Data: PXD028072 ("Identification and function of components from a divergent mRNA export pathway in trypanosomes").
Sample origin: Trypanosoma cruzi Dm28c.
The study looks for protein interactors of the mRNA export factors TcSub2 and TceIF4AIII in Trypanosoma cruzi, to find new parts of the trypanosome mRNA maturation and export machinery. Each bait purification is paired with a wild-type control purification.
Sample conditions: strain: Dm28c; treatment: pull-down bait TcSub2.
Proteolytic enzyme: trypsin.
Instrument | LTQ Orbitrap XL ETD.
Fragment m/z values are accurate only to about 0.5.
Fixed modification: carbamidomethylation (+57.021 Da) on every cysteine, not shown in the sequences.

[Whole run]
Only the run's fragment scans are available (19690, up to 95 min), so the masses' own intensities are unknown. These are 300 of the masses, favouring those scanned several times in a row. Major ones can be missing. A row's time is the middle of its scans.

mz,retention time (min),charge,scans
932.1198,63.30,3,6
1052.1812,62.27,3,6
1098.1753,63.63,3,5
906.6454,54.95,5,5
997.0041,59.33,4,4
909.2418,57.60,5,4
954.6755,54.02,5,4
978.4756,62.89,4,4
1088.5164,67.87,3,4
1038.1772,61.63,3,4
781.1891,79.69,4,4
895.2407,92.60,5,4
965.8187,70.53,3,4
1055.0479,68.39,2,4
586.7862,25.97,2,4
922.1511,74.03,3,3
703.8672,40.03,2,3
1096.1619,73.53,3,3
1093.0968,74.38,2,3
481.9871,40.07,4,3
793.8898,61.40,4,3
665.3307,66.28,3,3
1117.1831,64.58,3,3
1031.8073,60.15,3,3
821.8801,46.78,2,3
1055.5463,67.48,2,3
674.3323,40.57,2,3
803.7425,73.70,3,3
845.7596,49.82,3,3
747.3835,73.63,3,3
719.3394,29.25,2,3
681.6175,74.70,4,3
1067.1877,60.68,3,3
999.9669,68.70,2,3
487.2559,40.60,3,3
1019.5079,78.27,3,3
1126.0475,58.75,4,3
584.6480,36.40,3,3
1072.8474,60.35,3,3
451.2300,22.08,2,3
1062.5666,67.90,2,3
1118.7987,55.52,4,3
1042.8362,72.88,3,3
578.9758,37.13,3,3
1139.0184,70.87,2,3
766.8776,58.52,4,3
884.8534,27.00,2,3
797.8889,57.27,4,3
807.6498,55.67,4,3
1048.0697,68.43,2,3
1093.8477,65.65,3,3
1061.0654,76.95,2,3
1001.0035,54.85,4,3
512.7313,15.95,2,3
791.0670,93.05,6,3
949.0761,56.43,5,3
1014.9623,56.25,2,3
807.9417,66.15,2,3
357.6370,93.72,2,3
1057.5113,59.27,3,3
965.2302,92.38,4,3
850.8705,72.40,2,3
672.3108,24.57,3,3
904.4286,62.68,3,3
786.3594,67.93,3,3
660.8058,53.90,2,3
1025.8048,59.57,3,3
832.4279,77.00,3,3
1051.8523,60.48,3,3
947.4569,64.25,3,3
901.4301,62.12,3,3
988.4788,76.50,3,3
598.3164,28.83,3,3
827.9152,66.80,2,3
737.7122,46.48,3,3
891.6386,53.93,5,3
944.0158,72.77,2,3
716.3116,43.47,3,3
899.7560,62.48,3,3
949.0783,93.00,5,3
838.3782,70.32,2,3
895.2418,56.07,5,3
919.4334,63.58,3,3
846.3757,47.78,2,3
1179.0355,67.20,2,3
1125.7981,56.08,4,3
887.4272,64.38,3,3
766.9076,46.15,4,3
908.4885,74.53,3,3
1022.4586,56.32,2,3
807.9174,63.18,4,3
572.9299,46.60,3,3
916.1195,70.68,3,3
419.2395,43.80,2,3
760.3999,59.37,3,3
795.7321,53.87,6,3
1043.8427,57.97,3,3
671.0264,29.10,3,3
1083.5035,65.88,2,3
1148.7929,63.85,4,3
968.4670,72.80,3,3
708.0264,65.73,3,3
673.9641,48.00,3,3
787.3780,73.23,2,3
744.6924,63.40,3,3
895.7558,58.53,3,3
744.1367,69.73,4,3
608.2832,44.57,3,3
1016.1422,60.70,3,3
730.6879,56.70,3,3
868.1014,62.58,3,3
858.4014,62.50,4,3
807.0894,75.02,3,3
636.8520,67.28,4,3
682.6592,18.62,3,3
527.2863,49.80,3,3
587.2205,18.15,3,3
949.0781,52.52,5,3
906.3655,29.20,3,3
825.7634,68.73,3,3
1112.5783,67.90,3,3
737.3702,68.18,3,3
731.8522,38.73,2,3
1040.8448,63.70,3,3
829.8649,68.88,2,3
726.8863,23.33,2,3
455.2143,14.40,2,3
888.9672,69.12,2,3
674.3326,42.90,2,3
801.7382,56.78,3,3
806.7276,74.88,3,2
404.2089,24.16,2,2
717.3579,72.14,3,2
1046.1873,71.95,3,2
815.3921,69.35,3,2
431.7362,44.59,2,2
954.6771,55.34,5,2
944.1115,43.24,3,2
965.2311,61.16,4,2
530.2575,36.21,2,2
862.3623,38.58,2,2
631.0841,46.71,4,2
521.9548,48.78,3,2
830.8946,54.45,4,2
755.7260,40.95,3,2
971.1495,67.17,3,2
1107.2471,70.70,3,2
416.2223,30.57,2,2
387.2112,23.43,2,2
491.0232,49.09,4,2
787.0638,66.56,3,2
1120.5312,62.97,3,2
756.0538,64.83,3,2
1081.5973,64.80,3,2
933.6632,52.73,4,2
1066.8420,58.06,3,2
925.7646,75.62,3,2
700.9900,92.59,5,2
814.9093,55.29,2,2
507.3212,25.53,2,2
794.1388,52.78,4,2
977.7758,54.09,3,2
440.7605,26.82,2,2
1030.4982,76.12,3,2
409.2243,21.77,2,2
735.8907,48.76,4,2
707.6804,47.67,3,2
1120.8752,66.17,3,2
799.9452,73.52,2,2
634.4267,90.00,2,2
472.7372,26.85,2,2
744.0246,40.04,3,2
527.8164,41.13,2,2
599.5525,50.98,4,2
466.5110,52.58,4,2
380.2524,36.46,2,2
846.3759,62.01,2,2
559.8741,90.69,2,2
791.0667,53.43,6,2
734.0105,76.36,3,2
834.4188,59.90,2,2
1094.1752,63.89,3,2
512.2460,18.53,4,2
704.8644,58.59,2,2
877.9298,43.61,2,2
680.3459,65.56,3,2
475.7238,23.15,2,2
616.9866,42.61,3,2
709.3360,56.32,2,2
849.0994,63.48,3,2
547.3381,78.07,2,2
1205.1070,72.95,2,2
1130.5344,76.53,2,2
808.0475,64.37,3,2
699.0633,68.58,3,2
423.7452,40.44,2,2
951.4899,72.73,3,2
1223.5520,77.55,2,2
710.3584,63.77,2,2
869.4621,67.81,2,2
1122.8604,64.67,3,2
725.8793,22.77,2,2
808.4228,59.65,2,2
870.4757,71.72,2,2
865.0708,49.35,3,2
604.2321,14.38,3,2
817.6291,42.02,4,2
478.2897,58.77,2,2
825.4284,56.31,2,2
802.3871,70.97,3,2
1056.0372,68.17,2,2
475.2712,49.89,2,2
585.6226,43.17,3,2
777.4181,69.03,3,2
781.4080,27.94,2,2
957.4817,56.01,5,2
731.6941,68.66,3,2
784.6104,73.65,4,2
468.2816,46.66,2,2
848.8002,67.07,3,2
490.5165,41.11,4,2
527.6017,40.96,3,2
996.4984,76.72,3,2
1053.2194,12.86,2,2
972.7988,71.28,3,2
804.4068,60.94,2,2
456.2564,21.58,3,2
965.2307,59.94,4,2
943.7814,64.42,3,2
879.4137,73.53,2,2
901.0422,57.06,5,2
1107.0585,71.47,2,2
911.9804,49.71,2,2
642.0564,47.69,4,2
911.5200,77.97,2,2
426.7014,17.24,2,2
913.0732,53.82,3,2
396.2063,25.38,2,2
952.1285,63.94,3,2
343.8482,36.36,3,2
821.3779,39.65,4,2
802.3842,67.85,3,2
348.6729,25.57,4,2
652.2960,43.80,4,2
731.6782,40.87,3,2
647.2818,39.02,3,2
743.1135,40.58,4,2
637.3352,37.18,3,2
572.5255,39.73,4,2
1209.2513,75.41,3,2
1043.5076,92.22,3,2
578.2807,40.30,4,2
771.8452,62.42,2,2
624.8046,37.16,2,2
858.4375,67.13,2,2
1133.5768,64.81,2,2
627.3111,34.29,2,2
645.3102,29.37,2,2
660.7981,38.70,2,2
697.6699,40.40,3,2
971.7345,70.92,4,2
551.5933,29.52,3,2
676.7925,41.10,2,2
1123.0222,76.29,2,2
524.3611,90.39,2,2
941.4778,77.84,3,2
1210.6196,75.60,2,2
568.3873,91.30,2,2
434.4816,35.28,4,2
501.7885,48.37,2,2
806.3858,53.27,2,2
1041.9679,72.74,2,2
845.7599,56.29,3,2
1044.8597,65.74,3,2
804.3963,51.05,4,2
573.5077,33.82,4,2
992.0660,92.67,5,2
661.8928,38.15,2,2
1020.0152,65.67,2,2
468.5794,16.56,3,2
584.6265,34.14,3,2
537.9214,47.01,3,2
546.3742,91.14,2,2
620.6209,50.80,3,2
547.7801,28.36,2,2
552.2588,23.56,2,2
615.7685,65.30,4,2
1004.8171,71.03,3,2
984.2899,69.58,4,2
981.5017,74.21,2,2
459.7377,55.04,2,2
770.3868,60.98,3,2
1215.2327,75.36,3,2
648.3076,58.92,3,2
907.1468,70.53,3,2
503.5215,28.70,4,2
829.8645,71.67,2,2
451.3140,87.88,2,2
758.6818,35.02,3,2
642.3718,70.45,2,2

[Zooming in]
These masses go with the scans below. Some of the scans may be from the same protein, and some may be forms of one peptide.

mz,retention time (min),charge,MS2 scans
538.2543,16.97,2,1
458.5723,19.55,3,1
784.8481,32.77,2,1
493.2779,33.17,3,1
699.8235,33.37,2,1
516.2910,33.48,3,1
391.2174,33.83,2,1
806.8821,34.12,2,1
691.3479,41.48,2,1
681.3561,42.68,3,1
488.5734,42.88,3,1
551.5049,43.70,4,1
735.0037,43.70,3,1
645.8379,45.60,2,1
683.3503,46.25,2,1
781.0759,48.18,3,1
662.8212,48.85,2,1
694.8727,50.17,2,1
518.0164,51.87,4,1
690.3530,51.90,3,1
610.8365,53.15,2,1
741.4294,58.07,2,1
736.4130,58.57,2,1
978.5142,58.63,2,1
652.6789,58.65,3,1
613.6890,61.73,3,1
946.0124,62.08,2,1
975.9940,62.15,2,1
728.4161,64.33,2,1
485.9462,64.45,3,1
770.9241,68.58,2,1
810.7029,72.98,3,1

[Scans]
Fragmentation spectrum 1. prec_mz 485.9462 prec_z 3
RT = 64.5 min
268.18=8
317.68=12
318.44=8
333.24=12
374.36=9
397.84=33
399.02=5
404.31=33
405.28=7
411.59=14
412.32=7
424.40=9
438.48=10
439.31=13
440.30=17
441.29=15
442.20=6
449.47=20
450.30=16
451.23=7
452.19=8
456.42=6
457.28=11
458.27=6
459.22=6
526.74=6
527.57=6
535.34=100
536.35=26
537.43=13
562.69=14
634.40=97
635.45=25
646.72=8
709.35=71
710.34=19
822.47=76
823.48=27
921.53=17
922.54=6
Candidate peptides: {"LPAAALGDIVMASVK": 0.99}
Protein: Putative 60S ribosomal protein L23 (C4B63_2g696, A0A2V2W1J5)
Interpreted peaks: 333.24 y3 +SVK; 404.31 y4 +A; 535.34 y5 +M; 268.18 y5++; 634.40 y6 +V; 317.68 y6++; 374.36 y7++ +I; 424.40 b5; 709.35 b8 +LGD; 822.47 b9 +I; 411.59 b9++; 921.53 b10 +V; 526.74 b11++ +M; 562.69 b12++ +A; 405.28 y4 iso1; 536.35 y5 iso1; 635.45 y6 iso1; 710.34 b8 iso1; 823.48 b9 iso1; 922.54 b10 iso1

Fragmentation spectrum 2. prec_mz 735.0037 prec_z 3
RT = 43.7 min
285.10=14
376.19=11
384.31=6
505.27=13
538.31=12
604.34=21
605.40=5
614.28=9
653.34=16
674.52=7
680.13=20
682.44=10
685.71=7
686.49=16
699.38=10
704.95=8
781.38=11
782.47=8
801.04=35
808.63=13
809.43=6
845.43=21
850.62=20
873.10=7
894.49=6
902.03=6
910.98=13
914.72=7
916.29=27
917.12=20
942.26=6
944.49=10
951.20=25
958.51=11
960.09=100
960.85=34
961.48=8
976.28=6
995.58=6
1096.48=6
Candidate peptides: {"FHSSESGEDMTTLKDYVTR": 0.99}
Protein: Heat shock-like 85 kDa protein (P06660)
Interpreted peaks: 538.31 y4; 653.34 y5 +D; 781.38 y6 +K; 894.49 y7 +L; 995.58 y8 +T; 1096.48 y9 +T; 614.28 y10++ +M; 808.63 y14++; 873.10 y15++ +E; 916.29 y16++ +S; 960.09 y17++ +S; 285.10 b2 +FH; 976.28 b9; 914.72 b16++

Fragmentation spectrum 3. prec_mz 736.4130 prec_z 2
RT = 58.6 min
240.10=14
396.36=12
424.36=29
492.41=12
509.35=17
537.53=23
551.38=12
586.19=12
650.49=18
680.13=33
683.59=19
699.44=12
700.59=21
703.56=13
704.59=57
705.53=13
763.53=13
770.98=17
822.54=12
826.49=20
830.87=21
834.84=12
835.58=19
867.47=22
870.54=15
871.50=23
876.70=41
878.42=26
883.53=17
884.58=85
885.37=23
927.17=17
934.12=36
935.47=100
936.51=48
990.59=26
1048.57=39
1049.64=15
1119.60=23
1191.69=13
Compared with scan 1, this peptide measures about 15.99 Da heavier. Shared peaks include scan 1's b5 and b9. Shifted by that mass: scan 1's y5 to 551.38, y6 to 650.49.
Candidate peptides: {"LPAAALGDIVM[+15.9949]ASVK": 0.99}
Protein: Putative 60S ribosomal protein L23 (C4B63_2g696, A0A2V2W1J5)
Interpreted peaks: 551.38 y5; 650.49 y6 +V; 763.53 y7 +I; 878.42 y8 +D; 935.47 y9 +G; 1048.57 y10 +L; 1119.60 y11 +A; 680.13 y14++ +PAA; 424.36 b5; 822.54 b9; 509.35 a6; 936.51 y9 iso1; 1049.64 y10 iso1

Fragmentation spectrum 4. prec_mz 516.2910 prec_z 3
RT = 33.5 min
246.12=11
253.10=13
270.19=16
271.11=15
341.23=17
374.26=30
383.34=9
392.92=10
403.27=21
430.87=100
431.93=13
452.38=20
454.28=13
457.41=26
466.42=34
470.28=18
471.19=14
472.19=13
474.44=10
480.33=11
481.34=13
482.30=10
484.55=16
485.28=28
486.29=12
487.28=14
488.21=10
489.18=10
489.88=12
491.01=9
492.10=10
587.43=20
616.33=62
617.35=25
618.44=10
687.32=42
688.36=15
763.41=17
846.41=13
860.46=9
Candidate peptides: {"KKLETSPFIEQAR": 0.99}
Protein: Heat shock-like 85 kDa protein (P06660)
Interpreted peaks: 246.12 y2 +AR; 374.26 y3 +Q; 616.33 y5 +IE; 763.41 y6 +F; 860.46 y7 +P; 430.87 y7++; 474.44 y8++ +S; 392.92 b7++; 466.42 b8++ +F; 587.43 b10++ +IE; 485.28 y4-H2O; 481.34 b4-H2O; 457.41 b8-H2O++; 687.32 b6 or b12++; 486.29 y4-H2O iso1; 617.35 y5 iso1

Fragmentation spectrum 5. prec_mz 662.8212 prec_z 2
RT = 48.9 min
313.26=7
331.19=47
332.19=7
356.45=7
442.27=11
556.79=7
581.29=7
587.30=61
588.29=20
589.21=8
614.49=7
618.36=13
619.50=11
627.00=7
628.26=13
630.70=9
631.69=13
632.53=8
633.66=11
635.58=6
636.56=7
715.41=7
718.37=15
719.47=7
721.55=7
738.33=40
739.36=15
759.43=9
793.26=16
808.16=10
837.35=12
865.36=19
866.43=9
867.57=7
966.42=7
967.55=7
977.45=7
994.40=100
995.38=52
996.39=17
Candidate peptides: {"RAPFDMFEPSK": 0.90}
Protein: Heat shock-like 85 kDa protein (P06660)
Interpreted peaks: 331.19 y3 +PSK; 738.33 y6 +MFE; 587.30 b5; 718.37 b6 +M; 865.36 b7 +F; 994.40 b8 +E; 313.26 y3-H2O; 442.27 y4-H2O; 977.45 b8-NH3; 837.35 a7; 966.42 a8; 588.29 b5 iso1; 719.47 b6 iso1; 739.36 y6 iso1; 866.43 b7 iso1; 995.38 b8 iso1

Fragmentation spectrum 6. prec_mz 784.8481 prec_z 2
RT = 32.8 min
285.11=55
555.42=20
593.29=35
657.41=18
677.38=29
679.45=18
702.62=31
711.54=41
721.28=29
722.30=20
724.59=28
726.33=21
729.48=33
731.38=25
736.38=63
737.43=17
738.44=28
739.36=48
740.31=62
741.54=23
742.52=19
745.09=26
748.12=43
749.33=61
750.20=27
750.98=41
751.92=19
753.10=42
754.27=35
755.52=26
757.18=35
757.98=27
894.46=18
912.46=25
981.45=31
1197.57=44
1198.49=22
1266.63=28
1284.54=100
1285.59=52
Candidate peptides: {"FHSSESGEDMTTLK": 0.99}
Protein: Heat shock-like 85 kDa protein (P06660)
Interpreted peaks: 593.29 y5; 894.46 y8 +GED; 981.45 y9 +S; 1197.57 y11 +SE; 1284.54 y12 +S; 711.54 y13++ +H; 285.11 b2 +FH; 1266.63 y12-H2O; 1198.49 y11 iso1; 1285.59 y12 iso1

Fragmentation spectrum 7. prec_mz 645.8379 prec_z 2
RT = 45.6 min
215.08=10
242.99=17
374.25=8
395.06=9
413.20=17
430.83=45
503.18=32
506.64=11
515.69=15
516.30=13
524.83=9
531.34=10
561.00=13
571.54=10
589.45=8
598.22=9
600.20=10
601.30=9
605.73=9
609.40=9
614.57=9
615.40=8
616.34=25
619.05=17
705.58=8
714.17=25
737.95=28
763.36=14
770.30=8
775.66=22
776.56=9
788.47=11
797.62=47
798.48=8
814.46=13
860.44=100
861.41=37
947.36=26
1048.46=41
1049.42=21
Relative to scan 4, this peptide measures about 256.19 Da lighter. Recurring here: that scan's y3, y5, y6, y7 and y7++.
Candidate peptides: {"LETSPFIEQAR": 0.99}
Protein: Heat shock-like 85 kDa protein (P06660)
Interpreted peaks: 374.25 y3 +QAR; 503.18 y4 +E; 616.34 y5 +I; 763.36 y6 +F; 860.44 y7 +P; 430.83 y7++; 947.36 y8 +S; 1048.46 y9 +T; 524.83 y9++; 589.45 y10++ +E; 242.99 b2 +LE; 788.47 b7; 598.22 y5-H2O; 413.20 b4-H2O; 770.30 b7-H2O; 215.08 a2; 861.41 y7 iso1; 1049.42 y9 iso1

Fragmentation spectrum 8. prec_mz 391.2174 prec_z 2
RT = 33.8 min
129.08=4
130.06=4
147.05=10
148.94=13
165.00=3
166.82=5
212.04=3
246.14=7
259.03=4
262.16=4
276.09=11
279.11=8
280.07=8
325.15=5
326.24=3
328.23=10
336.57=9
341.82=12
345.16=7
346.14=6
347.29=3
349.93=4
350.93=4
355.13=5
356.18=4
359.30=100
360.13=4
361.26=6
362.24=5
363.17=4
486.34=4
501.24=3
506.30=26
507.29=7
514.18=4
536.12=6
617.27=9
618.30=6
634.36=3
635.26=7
Candidate peptides: unknown

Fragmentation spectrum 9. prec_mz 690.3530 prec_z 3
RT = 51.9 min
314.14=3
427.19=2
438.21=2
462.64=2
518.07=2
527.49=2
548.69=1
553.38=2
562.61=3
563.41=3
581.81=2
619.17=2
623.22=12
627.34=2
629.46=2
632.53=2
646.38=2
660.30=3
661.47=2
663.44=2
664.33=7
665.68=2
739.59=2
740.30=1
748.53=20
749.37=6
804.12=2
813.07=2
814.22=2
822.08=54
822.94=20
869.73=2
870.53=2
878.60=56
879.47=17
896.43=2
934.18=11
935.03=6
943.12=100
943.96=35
Candidate peptides: {"ALELFEEIAENKEDYKK": 0.99}
Protein: Heat shock-like 85 kDa protein (P06660)
Interpreted peaks: 562.61 y9++; 619.17 y10++ +I; 748.53 y12++ +EE; 822.08 y13++ +F; 878.60 y14++ +L; 943.12 y15++ +E; 314.14 b3 +ALE; 664.33 y5-H2O; 813.07 y13-H2O++; 934.18 y15-H2O++; 623.22 y15-H2O+++

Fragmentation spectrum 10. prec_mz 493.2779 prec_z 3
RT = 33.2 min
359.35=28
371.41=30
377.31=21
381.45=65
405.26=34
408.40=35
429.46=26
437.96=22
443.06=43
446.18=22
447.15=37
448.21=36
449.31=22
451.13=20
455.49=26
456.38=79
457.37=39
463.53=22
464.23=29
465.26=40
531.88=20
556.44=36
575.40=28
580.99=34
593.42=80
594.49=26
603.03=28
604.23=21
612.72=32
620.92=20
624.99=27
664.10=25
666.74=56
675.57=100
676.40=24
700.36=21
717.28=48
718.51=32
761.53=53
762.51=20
Candidate peptides: {"KTMEINPAHPIVK": 0.99}
Protein: Heat shock-like 85 kDa protein (P06660)
Interpreted peaks: 359.35 y3 +IVK; 456.38 y4 +P; 593.42 y5 +H; 761.53 y7 +PA; 381.45 y7++; 624.99 y11++; 675.57 y12++ +T; 666.74 b12++; 575.40 y5-H2O or a5; 594.49 y5 iso1; 762.51 y7 iso1

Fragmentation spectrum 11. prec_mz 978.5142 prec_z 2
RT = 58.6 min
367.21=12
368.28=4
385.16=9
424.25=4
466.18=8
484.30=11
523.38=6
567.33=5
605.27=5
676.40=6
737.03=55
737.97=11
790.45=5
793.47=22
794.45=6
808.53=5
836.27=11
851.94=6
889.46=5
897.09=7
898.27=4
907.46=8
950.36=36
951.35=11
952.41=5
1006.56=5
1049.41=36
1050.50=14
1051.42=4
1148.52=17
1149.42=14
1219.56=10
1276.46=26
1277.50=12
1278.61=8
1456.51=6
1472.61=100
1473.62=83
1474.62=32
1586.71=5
Candidate peptides: {"VSLALPVGAVVNCADNTGAK": 0.99}
Protein: Putative 60S ribosomal protein L23 (C4B63_2g696, A0A2V2W1J5)
Interpreted peaks: 605.27 y6; 676.40 y7 +A; 836.27 y8 +C; 950.36 y9 +N; 1049.41 y10 +V; 1148.52 y11 +V; 1219.56 y12 +A; 1276.46 y13 +G; 1472.61 y15 +PV; 737.03 y15++; 793.47 y16++ +L; 484.30 b5; 808.53 b9; 907.46 b10 +V; 1006.56 b11 +V; 466.18 b5-H2O; 790.45 b9-H2O; 889.46 b10-H2O; 951.35 y9 iso1; 1050.50 y10 iso1; 1149.42 y11 iso1; 1277.50 y13 iso1; 1473.62 y15 iso1

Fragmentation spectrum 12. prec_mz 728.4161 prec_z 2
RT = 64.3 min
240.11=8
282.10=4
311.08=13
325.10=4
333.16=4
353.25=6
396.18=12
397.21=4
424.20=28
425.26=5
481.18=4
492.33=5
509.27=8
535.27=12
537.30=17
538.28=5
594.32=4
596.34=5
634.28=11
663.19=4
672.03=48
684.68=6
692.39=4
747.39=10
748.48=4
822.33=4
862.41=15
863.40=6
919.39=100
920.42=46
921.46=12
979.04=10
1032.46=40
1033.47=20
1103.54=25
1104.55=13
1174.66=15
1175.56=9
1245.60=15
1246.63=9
The same neutral mass as scan 1, at another charge and at about the same time. Recurring here: that scan's b5, b9, y3, y5 and y6.
Candidate peptides: {"LPAAALGDIVMASVK": 0.99}
Protein: Putative 60S ribosomal protein L23 (C4B63_2g696, A0A2V2W1J5)
Interpreted peaks: 333.16 y3 +SVK; 535.27 y5 +MA; 634.28 y6 +V; 747.39 y7 +I; 862.41 y8 +D; 919.39 y9 +G; 1032.46 y10 +L; 1103.54 y11 +A; 1174.66 y12 +A; 1245.60 y13 +A; 672.03 y14++ +P; 282.10 b3 +LPA; 353.25 b4 +A; 424.20 b5 +A; 537.30 b6 +L; 594.32 b7 +G; 822.33 b9 +DI; 692.39 b8-NH3; 325.10 a4; 396.18 a5; 509.27 a6; 425.26 b5 iso1; 538.28 b6 iso1; 748.48 y7 iso1; 863.40 y8 iso1; 920.42 y9 iso1; 1033.47 y10 iso1; 1104.55 y11 iso1; 1175.56 y12 iso1; 1246.63 y13 iso1

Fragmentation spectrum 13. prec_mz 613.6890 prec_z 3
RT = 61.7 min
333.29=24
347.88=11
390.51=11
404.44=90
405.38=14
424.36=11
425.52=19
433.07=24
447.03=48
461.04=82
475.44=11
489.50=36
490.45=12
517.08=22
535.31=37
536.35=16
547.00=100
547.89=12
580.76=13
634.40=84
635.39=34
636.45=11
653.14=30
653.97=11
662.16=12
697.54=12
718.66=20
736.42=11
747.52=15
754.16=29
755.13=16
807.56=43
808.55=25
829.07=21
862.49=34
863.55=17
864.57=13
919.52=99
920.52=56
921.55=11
Compared with scan 12, this peptide measures about 383.23 Da heavier. Recurring here: that scan's y3, y5, y6, y7, y8 and y9. Moved by the same mass: scan 12's b4 to 736.42 (b7 here), b5 to 807.56 (b8 here).
Candidate peptides: {"LNRLPAAALGDIVMASVK": 0.99}
Protein: Putative 60S ribosomal protein L23 (C4B63_2g696, A0A2V2W1J5)
Interpreted peaks: 333.29 y3 +SVK; 535.31 y5 +MA; 634.40 y6 +V; 747.52 y7 +I; 862.49 y8 +D; 919.52 y9 +G; 517.08 y10++ +L; 736.42 b7; 807.56 b8 +A; 461.04 b9++ +L; 489.50 b10++ +G; 547.00 b11++ +D; 653.14 b13++ +IV; 718.66 b14++ +M; 754.16 b15++ +A; 404.44 b8++ or y4; 536.35 y5 iso1; 635.39 y6 iso1; 808.55 b8 iso1; 920.52 y9 iso1

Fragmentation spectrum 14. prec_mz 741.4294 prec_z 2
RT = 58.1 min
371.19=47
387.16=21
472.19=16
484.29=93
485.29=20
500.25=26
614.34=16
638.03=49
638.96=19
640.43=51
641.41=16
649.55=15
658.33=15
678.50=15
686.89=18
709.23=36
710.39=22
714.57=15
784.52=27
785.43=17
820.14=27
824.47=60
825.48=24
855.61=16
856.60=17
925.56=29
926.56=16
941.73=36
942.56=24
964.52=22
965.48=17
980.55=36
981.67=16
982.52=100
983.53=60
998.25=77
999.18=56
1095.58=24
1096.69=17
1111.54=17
Candidate peptides: {"AIAMLGTSPGVLPVR": 0.98}
Protein: Aminotransferase class IV (TCDM_04704, V5B0F3)
Interpreted peaks: 371.19 y3 +PVR; 484.29 y4 +L; 640.43 y6 +GV; 824.47 y8 +SP; 925.56 y9 +T; 982.52 y10 +G; 1095.58 y11 +L; 649.55 y13++ +AM; 387.16 b4; 500.25 b5 +L; 658.33 b7 +GT; 1111.54 b12; 964.52 y10-H2O; 980.55 b11-H2O; 472.19 a5; 485.29 y4 iso1; 641.41 y6 iso1; 825.48 y8 iso1; 926.56 y9 iso1; 981.67 b11-H2O iso1; 983.53 y10 iso1; 1096.69 y11 iso1

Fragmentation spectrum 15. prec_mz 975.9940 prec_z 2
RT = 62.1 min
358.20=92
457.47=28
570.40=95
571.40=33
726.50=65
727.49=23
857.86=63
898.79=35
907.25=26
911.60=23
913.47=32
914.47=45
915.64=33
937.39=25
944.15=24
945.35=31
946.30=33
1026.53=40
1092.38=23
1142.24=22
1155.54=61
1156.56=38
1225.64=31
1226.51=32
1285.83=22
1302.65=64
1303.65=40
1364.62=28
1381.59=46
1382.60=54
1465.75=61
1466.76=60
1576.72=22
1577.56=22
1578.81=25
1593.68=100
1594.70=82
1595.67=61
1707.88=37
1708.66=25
Candidate peptides: {"DGTVIYFEDNAGVIVNPK": 0.99}
Protein: Putative 60S ribosomal protein L23 (C4B63_2g696, A0A2V2W1J5)
Interpreted peaks: 358.20 y3 +NPK; 570.40 y5 +IV; 726.50 y7 +GV; 911.60 y9 +NA; 1026.53 y10 +D; 1155.54 y11 +E; 1302.65 y12 +F; 1465.75 y13 +Y; 1578.81 y14 +I; 1225.64 b11; 1381.59 b13 +GV; 1593.68 b15 +IV; 1707.88 b16 +N; 1364.62 b13-NH3; 1576.72 b15-NH3; 571.40 y5 iso1; 727.49 y7 iso1; 1156.56 y11 iso1; 1303.65 y12 iso1; 1466.76 y13 iso1; 1577.56 b15-NH3 iso1; 1594.70 b15 iso1

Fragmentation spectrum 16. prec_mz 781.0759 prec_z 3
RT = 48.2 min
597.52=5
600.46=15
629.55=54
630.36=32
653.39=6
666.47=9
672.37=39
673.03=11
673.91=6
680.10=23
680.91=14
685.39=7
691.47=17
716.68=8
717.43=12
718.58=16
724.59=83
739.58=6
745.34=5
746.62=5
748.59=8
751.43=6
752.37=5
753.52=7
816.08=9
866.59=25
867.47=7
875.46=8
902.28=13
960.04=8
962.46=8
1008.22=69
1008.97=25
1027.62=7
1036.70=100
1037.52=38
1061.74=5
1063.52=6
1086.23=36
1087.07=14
Candidate peptides: {"VAVGPDATVVGLQATSGTNTFHAK": 0.90}
Protein: Transmembrane protein (TCDM_01051, V5BQW5)
Interpreted peaks: 717.43 y6; 875.46 y8 +GT; 962.46 y9 +S; 1063.52 y10 +T; 816.08 y16++; 866.59 y17++ +T; 902.28 y18++ +A; 1008.22 y20++ +PD; 672.37 y20+++; 1036.70 y21++ +G; 691.47 y21+++; 1086.23 y22++ +V; 724.59 y22+++

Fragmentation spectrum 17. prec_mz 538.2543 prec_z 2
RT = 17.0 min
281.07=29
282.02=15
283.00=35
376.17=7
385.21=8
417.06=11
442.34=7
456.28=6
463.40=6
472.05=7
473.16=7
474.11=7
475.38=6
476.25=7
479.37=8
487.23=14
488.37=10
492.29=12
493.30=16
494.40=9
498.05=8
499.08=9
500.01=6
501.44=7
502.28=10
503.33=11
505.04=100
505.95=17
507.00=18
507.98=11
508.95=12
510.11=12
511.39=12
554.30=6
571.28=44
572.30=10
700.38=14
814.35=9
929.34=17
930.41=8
Candidate peptides: {"RVEADENDK": 0.99}
Protein: Heat shock-like 85 kDa protein (P06660)
Interpreted peaks: 376.17 y3 +NDK; 505.04 y4 +E; 385.21 b3 +RVE; 456.28 b4 +A; 571.28 b5 +D; 700.38 b6 +E; 814.35 b7 +N; 929.34 b8 +D; 487.23 y4-H2O; 554.30 b5-NH3; 505.95 y4 iso1; 572.30 b5 iso1; 930.41 b8 iso1

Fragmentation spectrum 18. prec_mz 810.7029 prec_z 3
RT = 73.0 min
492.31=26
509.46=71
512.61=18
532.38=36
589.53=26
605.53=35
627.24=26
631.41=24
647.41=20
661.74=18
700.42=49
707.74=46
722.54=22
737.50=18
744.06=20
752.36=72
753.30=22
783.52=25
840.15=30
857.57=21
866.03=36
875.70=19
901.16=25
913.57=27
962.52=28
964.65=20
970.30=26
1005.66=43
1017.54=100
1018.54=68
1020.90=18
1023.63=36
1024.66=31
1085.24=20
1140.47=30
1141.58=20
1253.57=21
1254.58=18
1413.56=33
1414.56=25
Candidate peptides: {"VFIM[+15.9949]DNCEDLCPEWLAFVR": 0.90}
Protein: Heat shock-like 85 kDa protein (P06660)
Interpreted peaks: 492.31 y4; 605.53 y5 +L; 1017.54 y8 +PEW; 509.46 y8++; 589.53 y9++ +C; 962.52 y15++; 1140.47 b9; 1253.57 b10 +L; 627.24 b10++; 1413.56 b11 +C; 707.74 b11++; 913.57 b14++ +PEW; 970.30 b15++ +L; 1005.66 b16++ +A; 1018.54 y8 iso1; 1141.58 b9 iso1; 1254.58 b10 iso1; 1414.56 b11 iso1

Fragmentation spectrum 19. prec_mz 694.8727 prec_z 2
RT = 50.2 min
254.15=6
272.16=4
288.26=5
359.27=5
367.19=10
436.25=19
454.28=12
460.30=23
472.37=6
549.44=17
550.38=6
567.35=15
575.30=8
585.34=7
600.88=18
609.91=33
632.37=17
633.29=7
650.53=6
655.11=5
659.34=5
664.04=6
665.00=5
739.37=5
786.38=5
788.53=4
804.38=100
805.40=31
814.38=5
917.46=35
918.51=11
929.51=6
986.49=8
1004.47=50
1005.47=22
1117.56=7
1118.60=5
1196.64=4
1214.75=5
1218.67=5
Candidate peptides: none found

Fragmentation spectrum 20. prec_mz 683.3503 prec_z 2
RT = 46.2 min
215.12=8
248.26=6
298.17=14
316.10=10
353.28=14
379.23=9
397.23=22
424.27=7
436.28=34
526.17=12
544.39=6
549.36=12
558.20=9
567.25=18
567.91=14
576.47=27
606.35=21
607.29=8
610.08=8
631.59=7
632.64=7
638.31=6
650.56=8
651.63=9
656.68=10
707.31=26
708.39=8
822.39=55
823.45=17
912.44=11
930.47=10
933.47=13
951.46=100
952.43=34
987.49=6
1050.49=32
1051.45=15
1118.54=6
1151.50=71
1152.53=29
Candidate peptides: {"TLTVEDTGIGMTK": 0.99}
Protein: Heat shock-like 85 kDa protein (P06660)
Interpreted peaks: 248.26 y2 +TK; 379.23 y3 +M; 436.28 y4 +G; 549.36 y5 +I; 606.35 y6 +G; 707.31 y7 +T; 822.39 y8 +D; 951.46 y9 +E; 1050.49 y10 +V; 1151.50 y11 +T; 576.47 y11++; 215.12 b2 +TL; 316.10 b3 +T; 544.39 b5 +VE; 930.47 b9; 987.49 b10 +G; 1118.54 b11 +M; 933.47 y9-H2O; 567.25 y11-H2O++; 298.17 b3-H2O; 397.23 b4-H2O; 912.44 b9-H2O; 526.17 b5-H2O or y10++; 607.29 y6 iso1; 708.39 y7 iso1; 823.45 y8 iso1; 952.43 y9 iso1; 1051.45 y10 iso1; 1152.53 y11 iso1

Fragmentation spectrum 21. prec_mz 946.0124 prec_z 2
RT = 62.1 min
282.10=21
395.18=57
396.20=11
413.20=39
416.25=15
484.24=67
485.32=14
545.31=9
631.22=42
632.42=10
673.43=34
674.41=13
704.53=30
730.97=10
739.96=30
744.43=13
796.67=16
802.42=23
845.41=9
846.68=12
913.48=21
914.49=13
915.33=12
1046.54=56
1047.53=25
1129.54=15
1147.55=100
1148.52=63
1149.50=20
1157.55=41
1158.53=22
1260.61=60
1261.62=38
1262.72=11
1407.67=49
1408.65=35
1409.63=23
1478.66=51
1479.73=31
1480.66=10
Candidate peptides: not identified

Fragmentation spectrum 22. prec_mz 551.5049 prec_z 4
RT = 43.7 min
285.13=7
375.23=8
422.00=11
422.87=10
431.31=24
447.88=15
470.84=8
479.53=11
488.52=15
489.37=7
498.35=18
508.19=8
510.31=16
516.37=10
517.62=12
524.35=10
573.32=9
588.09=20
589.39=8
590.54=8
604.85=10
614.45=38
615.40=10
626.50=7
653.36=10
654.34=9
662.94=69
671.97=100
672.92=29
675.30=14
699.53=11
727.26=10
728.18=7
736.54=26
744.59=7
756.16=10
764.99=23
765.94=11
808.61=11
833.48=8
Same neutral mass as scan 2, at another charge and at about the same time. Recurring here: scan 2's b2, y5, y10++ and y14++.
Candidate peptides: {"FHSSESGEDMTTLKDYVTR": 0.99}
Protein: Heat shock-like 85 kDa protein (P06660)
Interpreted peaks: 375.23 y3 +VTR; 653.36 y5 +DY; 447.88 y7++ +LK; 498.35 y8++ +T; 614.45 y10++ +MT; 671.97 y11++ +D; 736.54 y12++ +E; 764.99 y13++ +G; 808.61 y14++ +S; 285.13 b2 +FH; 588.09 b5 +SSE; 675.30 b6 +S; 604.85 b11++; 833.48 b15++; 662.94 y11-H2O++; 431.31 b8++ or a4

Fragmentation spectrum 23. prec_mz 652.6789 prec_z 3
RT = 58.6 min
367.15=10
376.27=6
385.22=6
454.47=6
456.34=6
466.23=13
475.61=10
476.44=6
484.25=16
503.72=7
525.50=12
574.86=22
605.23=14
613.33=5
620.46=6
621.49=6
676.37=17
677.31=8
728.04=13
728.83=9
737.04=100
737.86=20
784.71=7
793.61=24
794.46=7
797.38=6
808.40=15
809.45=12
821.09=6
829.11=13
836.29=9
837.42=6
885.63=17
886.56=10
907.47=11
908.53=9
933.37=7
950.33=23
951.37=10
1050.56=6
Same neutral mass as scan 11, at another charge and at about the same time. The peaks in common include that scan's b5, b9, b10, y6, y8, y9, y15++ and y16++.
Candidate peptides: {"VSLALPVGAVVNCADNTGAK": 0.99}
Protein: Putative 60S ribosomal protein L23 (C4B63_2g696, A0A2V2W1J5)
Interpreted peaks: 376.27 y4; 605.23 y6 +DN; 836.29 y8 +CA; 950.33 y9 +N; 475.61 y9++; 525.50 y10++ +V; 574.86 y11++ +V; 737.04 y15++; 793.61 y16++ +L; 829.11 y17++ +A; 885.63 y18++ +L; 484.25 b5; 808.40 b9; 907.47 b10 +V; 454.47 b10++; 503.72 b11++ +V; 933.37 y9-NH3; 728.04 y15-H2O++; 466.23 b5-H2O; 456.34 a5; 676.37 b14++ or y7; 951.37 y9 iso1

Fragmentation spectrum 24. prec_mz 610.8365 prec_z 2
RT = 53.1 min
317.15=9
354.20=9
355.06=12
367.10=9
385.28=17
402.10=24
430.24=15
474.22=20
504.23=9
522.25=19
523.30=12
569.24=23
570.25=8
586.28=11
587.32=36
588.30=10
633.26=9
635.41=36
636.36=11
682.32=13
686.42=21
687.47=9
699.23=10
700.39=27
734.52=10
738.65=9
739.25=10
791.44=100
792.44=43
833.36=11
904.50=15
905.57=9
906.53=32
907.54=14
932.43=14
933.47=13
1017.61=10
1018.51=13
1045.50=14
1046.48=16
Candidate peptides: {"SDNIGVIHPIGV": 0.99}
Protein: Small nuclear ribonucleoprotein E (C4B63_42g593c, A0A2V2V642)
Interpreted peaks: 385.28 y4; 522.25 y5 +H; 635.41 y6 +I; 734.52 y7 +V; 791.44 y8 +G; 904.50 y9 +I; 1018.51 y10 +N; 317.15 b3 +SDN; 430.24 b4 +I; 586.28 b6 +GV; 699.23 b7 +I; 1046.48 b10 +HPI; 504.23 y5-H2O; 569.24 b6-NH3; 682.32 b7-NH3; 402.10 a4; 570.25 b6-NH3 iso1; 636.36 y6 iso1; 792.44 y8 iso1; 905.57 y9 iso1

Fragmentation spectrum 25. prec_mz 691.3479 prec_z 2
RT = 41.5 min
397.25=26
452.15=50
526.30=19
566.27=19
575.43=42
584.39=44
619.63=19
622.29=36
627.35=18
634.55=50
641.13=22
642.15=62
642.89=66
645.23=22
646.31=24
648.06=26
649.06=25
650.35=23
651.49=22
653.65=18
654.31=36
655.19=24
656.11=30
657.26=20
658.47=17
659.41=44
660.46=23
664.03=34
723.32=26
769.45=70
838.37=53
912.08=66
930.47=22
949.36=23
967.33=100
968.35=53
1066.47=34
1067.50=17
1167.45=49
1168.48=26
Relative to scan 20, the neutral mass is about 16.00 Da heavier. Shared peaks include that scan's b9. Shifted by that mass: scan 20's y4 to 452.15, y6 to 622.29, y7 to 723.32, y8 to 838.37, y9 to 967.33.
Candidate peptides: {"TLTVEDTGIGM[+15.9949]TK": 0.99}
Protein: Heat shock-like 85 kDa protein (P06660)
Interpreted peaks: 452.15 y4; 622.29 y6 +GI; 723.32 y7 +T; 838.37 y8 +D; 967.33 y9 +E; 1066.47 y10 +V; 1167.45 y11 +T; 584.39 y11++; 659.41 b6; 930.47 b9 +TGI; 949.36 y9-H2O; 397.25 b4-H2O; 526.30 b5-H2O; 660.46 b6 iso1; 968.35 y9 iso1; 1067.50 y10 iso1; 1168.48 y11 iso1

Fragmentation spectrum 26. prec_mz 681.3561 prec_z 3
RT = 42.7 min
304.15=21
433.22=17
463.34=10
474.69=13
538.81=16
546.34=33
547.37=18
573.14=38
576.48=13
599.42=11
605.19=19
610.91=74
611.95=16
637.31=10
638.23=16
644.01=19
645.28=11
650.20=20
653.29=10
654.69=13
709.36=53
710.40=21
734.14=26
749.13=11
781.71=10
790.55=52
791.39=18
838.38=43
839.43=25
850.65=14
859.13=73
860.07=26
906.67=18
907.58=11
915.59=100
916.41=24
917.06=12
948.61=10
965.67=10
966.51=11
Candidate peptides: {"IVLHLKEDQQEYLEER": 0.99}
Protein: Heat shock-like 85 kDa protein (P06660)
Interpreted peaks: 304.15 y2 +ER; 433.22 y3 +E; 546.34 y4 +L; 709.36 y5 +Y; 838.38 y6 +E; 966.51 y7 +Q; 605.19 y9++ +DQ; 734.14 y11++ +KE; 790.55 y12++ +L; 859.13 y13++ +H; 573.14 y13+++; 915.59 y14++ +L; 610.91 y14+++; 644.01 y15+++ +V; 463.34 b4; 576.48 b5 +L; 948.61 b8 +KED; 474.69 b8++; 749.13 b12++; 538.81 b9++ or y8-H2O++; 710.40 y5 iso1; 839.43 y6 iso1

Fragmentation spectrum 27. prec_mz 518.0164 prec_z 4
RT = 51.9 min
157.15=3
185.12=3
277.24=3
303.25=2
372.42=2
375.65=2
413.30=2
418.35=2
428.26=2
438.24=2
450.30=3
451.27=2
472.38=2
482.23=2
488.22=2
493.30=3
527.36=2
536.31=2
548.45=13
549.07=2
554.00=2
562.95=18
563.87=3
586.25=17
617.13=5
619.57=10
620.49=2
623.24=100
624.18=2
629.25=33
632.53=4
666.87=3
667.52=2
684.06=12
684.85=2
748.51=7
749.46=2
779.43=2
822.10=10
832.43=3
The same neutral mass as scan 9, at another charge and at about the same time. Recurring here: scan 9's y9++, y10++, y12++ and y13++.
Candidate peptides: {"ALELFEEIAENKEDYKK": 0.99}
Protein: Heat shock-like 85 kDa protein (P06660)
Interpreted peaks: 277.24 y4++; 527.36 y8++; 562.95 y9++ +A; 619.57 y10++ +I; 684.06 y11++ +E; 748.51 y12++ +E; 822.10 y13++ +F; 548.45 y13+++; 586.25 y14+++ +L; 629.25 y15+++ +E; 666.87 y16+++ +L; 185.12 b2 +AL; 832.43 b7; 536.31 y4-NH3; 623.24 y15-H2O+++; 157.15 a2

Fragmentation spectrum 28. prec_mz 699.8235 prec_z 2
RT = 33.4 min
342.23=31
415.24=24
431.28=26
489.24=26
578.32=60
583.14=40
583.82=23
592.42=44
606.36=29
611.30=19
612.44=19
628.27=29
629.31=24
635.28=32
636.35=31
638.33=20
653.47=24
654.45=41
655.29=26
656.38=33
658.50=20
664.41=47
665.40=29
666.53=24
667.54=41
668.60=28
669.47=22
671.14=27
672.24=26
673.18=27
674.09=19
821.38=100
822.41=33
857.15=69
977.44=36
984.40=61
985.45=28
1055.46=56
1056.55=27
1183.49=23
Candidate peptides: {"SQQAYNEFQQR": 0.99}
Protein: Uncharacterized protein (TCDM_08956, V5BFM4)
Interpreted peaks: 431.28 y3 +QQR; 578.32 y4 +F; 821.38 y6 +NE; 984.40 y7 +Y; 1055.46 y8 +A; 1183.49 y9 +Q; 592.42 y9++; 656.38 y10++ +Q; 415.24 b4; 822.41 y6 iso1; 985.45 y7 iso1; 1056.55 y8 iso1

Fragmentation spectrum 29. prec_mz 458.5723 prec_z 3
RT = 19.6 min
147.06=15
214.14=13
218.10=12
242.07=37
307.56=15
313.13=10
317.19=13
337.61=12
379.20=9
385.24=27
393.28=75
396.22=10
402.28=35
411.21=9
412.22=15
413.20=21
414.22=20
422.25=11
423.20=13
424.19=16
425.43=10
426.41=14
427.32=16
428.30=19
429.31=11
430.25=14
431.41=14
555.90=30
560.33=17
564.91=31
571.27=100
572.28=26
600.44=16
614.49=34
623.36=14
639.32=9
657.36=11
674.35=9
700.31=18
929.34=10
Against scan 17, the neutral mass is about 298.20 Da heavier. Recurring here: scan 17's b3, b5, b6 and b8. Moved by the same mass: scan 17's y3 to 674.35 (y6 here).
Candidate peptides: {"RVEADENDKAVK": 0.99}
Protein: Heat shock-like 85 kDa protein (P06660)
Interpreted peaks: 147.06 y1 +K; 317.19 y3 +AV; 560.33 y5 +DK; 674.35 y6 +N; 337.61 y6++; 402.28 y7++ +E; 385.24 b3 +RVE; 571.27 b5 +AD; 700.31 b6 +E; 929.34 b8 +ND; 564.91 b10++ +KA; 614.49 b11++ +V; 427.32 y4-H2O; 657.36 y6-NH3; 393.28 y7-H2O++; 600.44 y11-H2O++; 555.90 b10-H2O++; 572.28 b5 iso1

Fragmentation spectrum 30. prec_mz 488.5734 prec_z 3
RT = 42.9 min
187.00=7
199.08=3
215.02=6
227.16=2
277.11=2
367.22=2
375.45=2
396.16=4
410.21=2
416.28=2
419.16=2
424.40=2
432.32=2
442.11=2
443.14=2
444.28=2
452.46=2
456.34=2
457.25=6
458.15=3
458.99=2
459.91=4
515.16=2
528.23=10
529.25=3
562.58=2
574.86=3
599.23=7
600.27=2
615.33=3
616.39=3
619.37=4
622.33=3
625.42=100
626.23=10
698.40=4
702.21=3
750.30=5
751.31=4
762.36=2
Candidate peptides: {"DVTKEEYAAFYK": 0.99}
Protein: Heat shock-like 85 kDa protein (P06660)
Interpreted peaks: 457.25 y3 +FYK; 528.23 y4 +A; 599.23 y5 +A; 762.36 y6 +Y; 574.86 y9++ +KEE; 625.42 y10++ +T; 215.02 b2 +DV; 444.28 b4 +TK; 702.21 b6 +EE; 187.00 a2; 529.25 y4 iso1; 600.27 y5 iso1

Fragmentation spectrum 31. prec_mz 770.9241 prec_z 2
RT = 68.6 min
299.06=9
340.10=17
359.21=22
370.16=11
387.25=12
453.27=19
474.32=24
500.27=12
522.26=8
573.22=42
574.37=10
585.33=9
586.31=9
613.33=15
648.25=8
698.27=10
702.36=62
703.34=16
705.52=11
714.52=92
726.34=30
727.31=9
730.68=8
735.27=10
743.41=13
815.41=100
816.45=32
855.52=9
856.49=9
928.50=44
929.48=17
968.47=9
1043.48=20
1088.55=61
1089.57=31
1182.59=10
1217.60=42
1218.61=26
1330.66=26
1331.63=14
Candidate peptides: {"LPLECILEVDALR": 0.99}
Protein: Uncharacterized protein (TCDM_08956, V5BFM4)
Interpreted peaks: 359.21 y3 +ALR; 474.32 y4 +D; 573.22 y5 +V; 702.36 y6 +E; 815.41 y7 +L; 928.50 y8 +I; 1088.55 y9 +C; 1217.60 y10 +E; 1330.66 y11 +L; 714.52 y12++ +P; 453.27 b4; 613.33 b5 +C; 726.34 b6 +I; 968.47 b8 +LE; 1182.59 b10 +VD; 705.52 y12-H2O++; 585.33 a5; 574.37 y5 iso1; 703.34 y6 iso1; 727.31 b6 iso1; 816.45 y7 iso1; 929.48 y8 iso1; 1089.57 y9 iso1; 1218.61 y10 iso1; 1331.63 y11 iso1

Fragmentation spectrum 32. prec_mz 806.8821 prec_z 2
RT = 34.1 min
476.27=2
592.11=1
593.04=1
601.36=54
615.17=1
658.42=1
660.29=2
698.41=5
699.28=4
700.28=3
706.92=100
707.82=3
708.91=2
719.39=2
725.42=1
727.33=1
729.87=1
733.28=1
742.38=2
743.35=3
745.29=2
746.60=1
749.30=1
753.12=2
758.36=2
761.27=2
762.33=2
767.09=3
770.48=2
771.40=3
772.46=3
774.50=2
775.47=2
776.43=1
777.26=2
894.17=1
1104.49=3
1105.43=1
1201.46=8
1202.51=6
Candidate peptides: {"SLPNPPSNSGADATER": 0.90}
Protein: Aminotransferase class IV (TCDM_04704, V5B0F3)
Interpreted peaks: 476.27 y4; 1104.49 y11; 1201.46 y12 +P; 601.36 y12++; 706.92 y14++ +PN; 1105.43 y11 iso1; 1202.51 y12 iso1

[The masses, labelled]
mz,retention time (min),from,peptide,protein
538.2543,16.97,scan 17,RVEADENDK,Heat shock-like 85 kDa protein (P06660)
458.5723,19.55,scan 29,RVEADENDKAVK,Heat shock-like 85 kDa protein (P06660)
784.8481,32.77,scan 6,FHSSESGEDMTTLK,Heat shock-like 85 kDa protein (P06660)
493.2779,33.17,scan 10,KTMEINPAHPIVK,Heat shock-like 85 kDa protein (P06660)
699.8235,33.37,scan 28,SQQAYNEFQQR,Uncharacterized protein (V5BFM4)
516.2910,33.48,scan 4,KKLETSPFIEQAR,Heat shock-like 85 kDa protein (P06660)
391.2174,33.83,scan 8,unassigned,-
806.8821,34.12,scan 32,SLPNPPSNSGADATER,Aminotransferase class IV (V5B0F3)
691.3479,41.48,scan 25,TLTVEDTGIGM[+15.9949]TK,Heat shock-like 85 kDa protein (P06660)
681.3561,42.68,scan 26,IVLHLKEDQQEYLEER,Heat shock-like 85 kDa protein (P06660)
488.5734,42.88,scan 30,DVTKEEYAAFYK,Heat shock-like 85 kDa protein (P06660)
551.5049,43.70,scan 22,FHSSESGEDMTTLKDYVTR,Heat shock-like 85 kDa protein (P06660)
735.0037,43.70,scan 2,FHSSESGEDMTTLKDYVTR,Heat shock-like 85 kDa protein (P06660)
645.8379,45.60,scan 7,LETSPFIEQAR,Heat shock-like 85 kDa protein (P06660)
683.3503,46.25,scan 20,TLTVEDTGIGMTK,Heat shock-like 85 kDa protein (P06660)
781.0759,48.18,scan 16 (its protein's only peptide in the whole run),VAVGPDATVVGLQATSGTNTFHAK,Transmembrane protein (V5BQW5) (rests on one peptide)
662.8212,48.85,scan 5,RAPFDMFEPSK,Heat shock-like 85 kDa protein (P06660)
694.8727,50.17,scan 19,unassigned,-
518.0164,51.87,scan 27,ALELFEEIAENKEDYKK,Heat shock-like 85 kDa protein (P06660)
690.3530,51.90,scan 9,ALELFEEIAENKEDYKK,Heat shock-like 85 kDa protein (P06660)
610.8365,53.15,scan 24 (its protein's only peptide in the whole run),SDNIGVIHPIGV,Small nuclear ribonucleoprotein E (A0A2V2V642) (rests on one peptide)
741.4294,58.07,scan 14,AIAMLGTSPGVLPVR,Aminotransferase class IV (V5B0F3)
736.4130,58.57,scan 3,LPAAALGDIVM[+15.9949]ASVK,Putative 60S ribosomal protein L23 (A0A2V2W1J5)
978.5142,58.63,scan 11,VSLALPVGAVVNCADNTGAK,Putative 60S ribosomal protein L23 (A0A2V2W1J5)
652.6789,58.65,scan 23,VSLALPVGAVVNCADNTGAK,Putative 60S ribosomal protein L23 (A0A2V2W1J5)
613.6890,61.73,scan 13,LNRLPAAALGDIVMASVK,Putative 60S ribosomal protein L23 (A0A2V2W1J5)
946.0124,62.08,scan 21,unassigned,-
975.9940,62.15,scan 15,DGTVIYFEDNAGVIVNPK,Putative 60S ribosomal protein L23 (A0A2V2W1J5)
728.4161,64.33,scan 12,LPAAALGDIVMASVK,Putative 60S ribosomal protein L23 (A0A2V2W1J5)
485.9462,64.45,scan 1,LPAAALGDIVMASVK,Putative 60S ribosomal protein L23 (A0A2V2W1J5)
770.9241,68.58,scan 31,LPLECILEVDALR,Uncharacterized protein (V5BFM4)
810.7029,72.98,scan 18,VFIM[+15.9949]DNCEDLCPEWLAFVR,Heat shock-like 85 kDa protein (P06660)

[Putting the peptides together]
- Scans 1, 3, 11, 12, 13, 15 and 23: 4 peptides of Putative 60S ribosomal protein L23 (C4B63_2g696, A0A2V2W1J5). These scans cover residues 15-34, 48-65 and 91-108 of its 139 residues.
- Scans 2, 4, 5, 6, 7, 9, 10, 17, 18, 20, 22, 25, 26, 27, 29 and 30: 13 peptides of Heat shock-like 85 kDa protein (P06660). These scans cover residues 73-85, 171-186, 278-289, 321-331, 343-361, 395-411, 440-458, 475-487, 607-619 and 624-635 of its 704 residues.
- Scans 14 and 32: 2 peptides of Aminotransferase class IV (TCDM_04704, V5B0F3). These scans cover residues 143-158 and 386-400 of its 469 residues.
- Scans 28 and 31: 2 peptides of Uncharacterized protein (TCDM_08956, V5BFM4). These scans cover residues 138-150 and 210-220 of its 457 residues.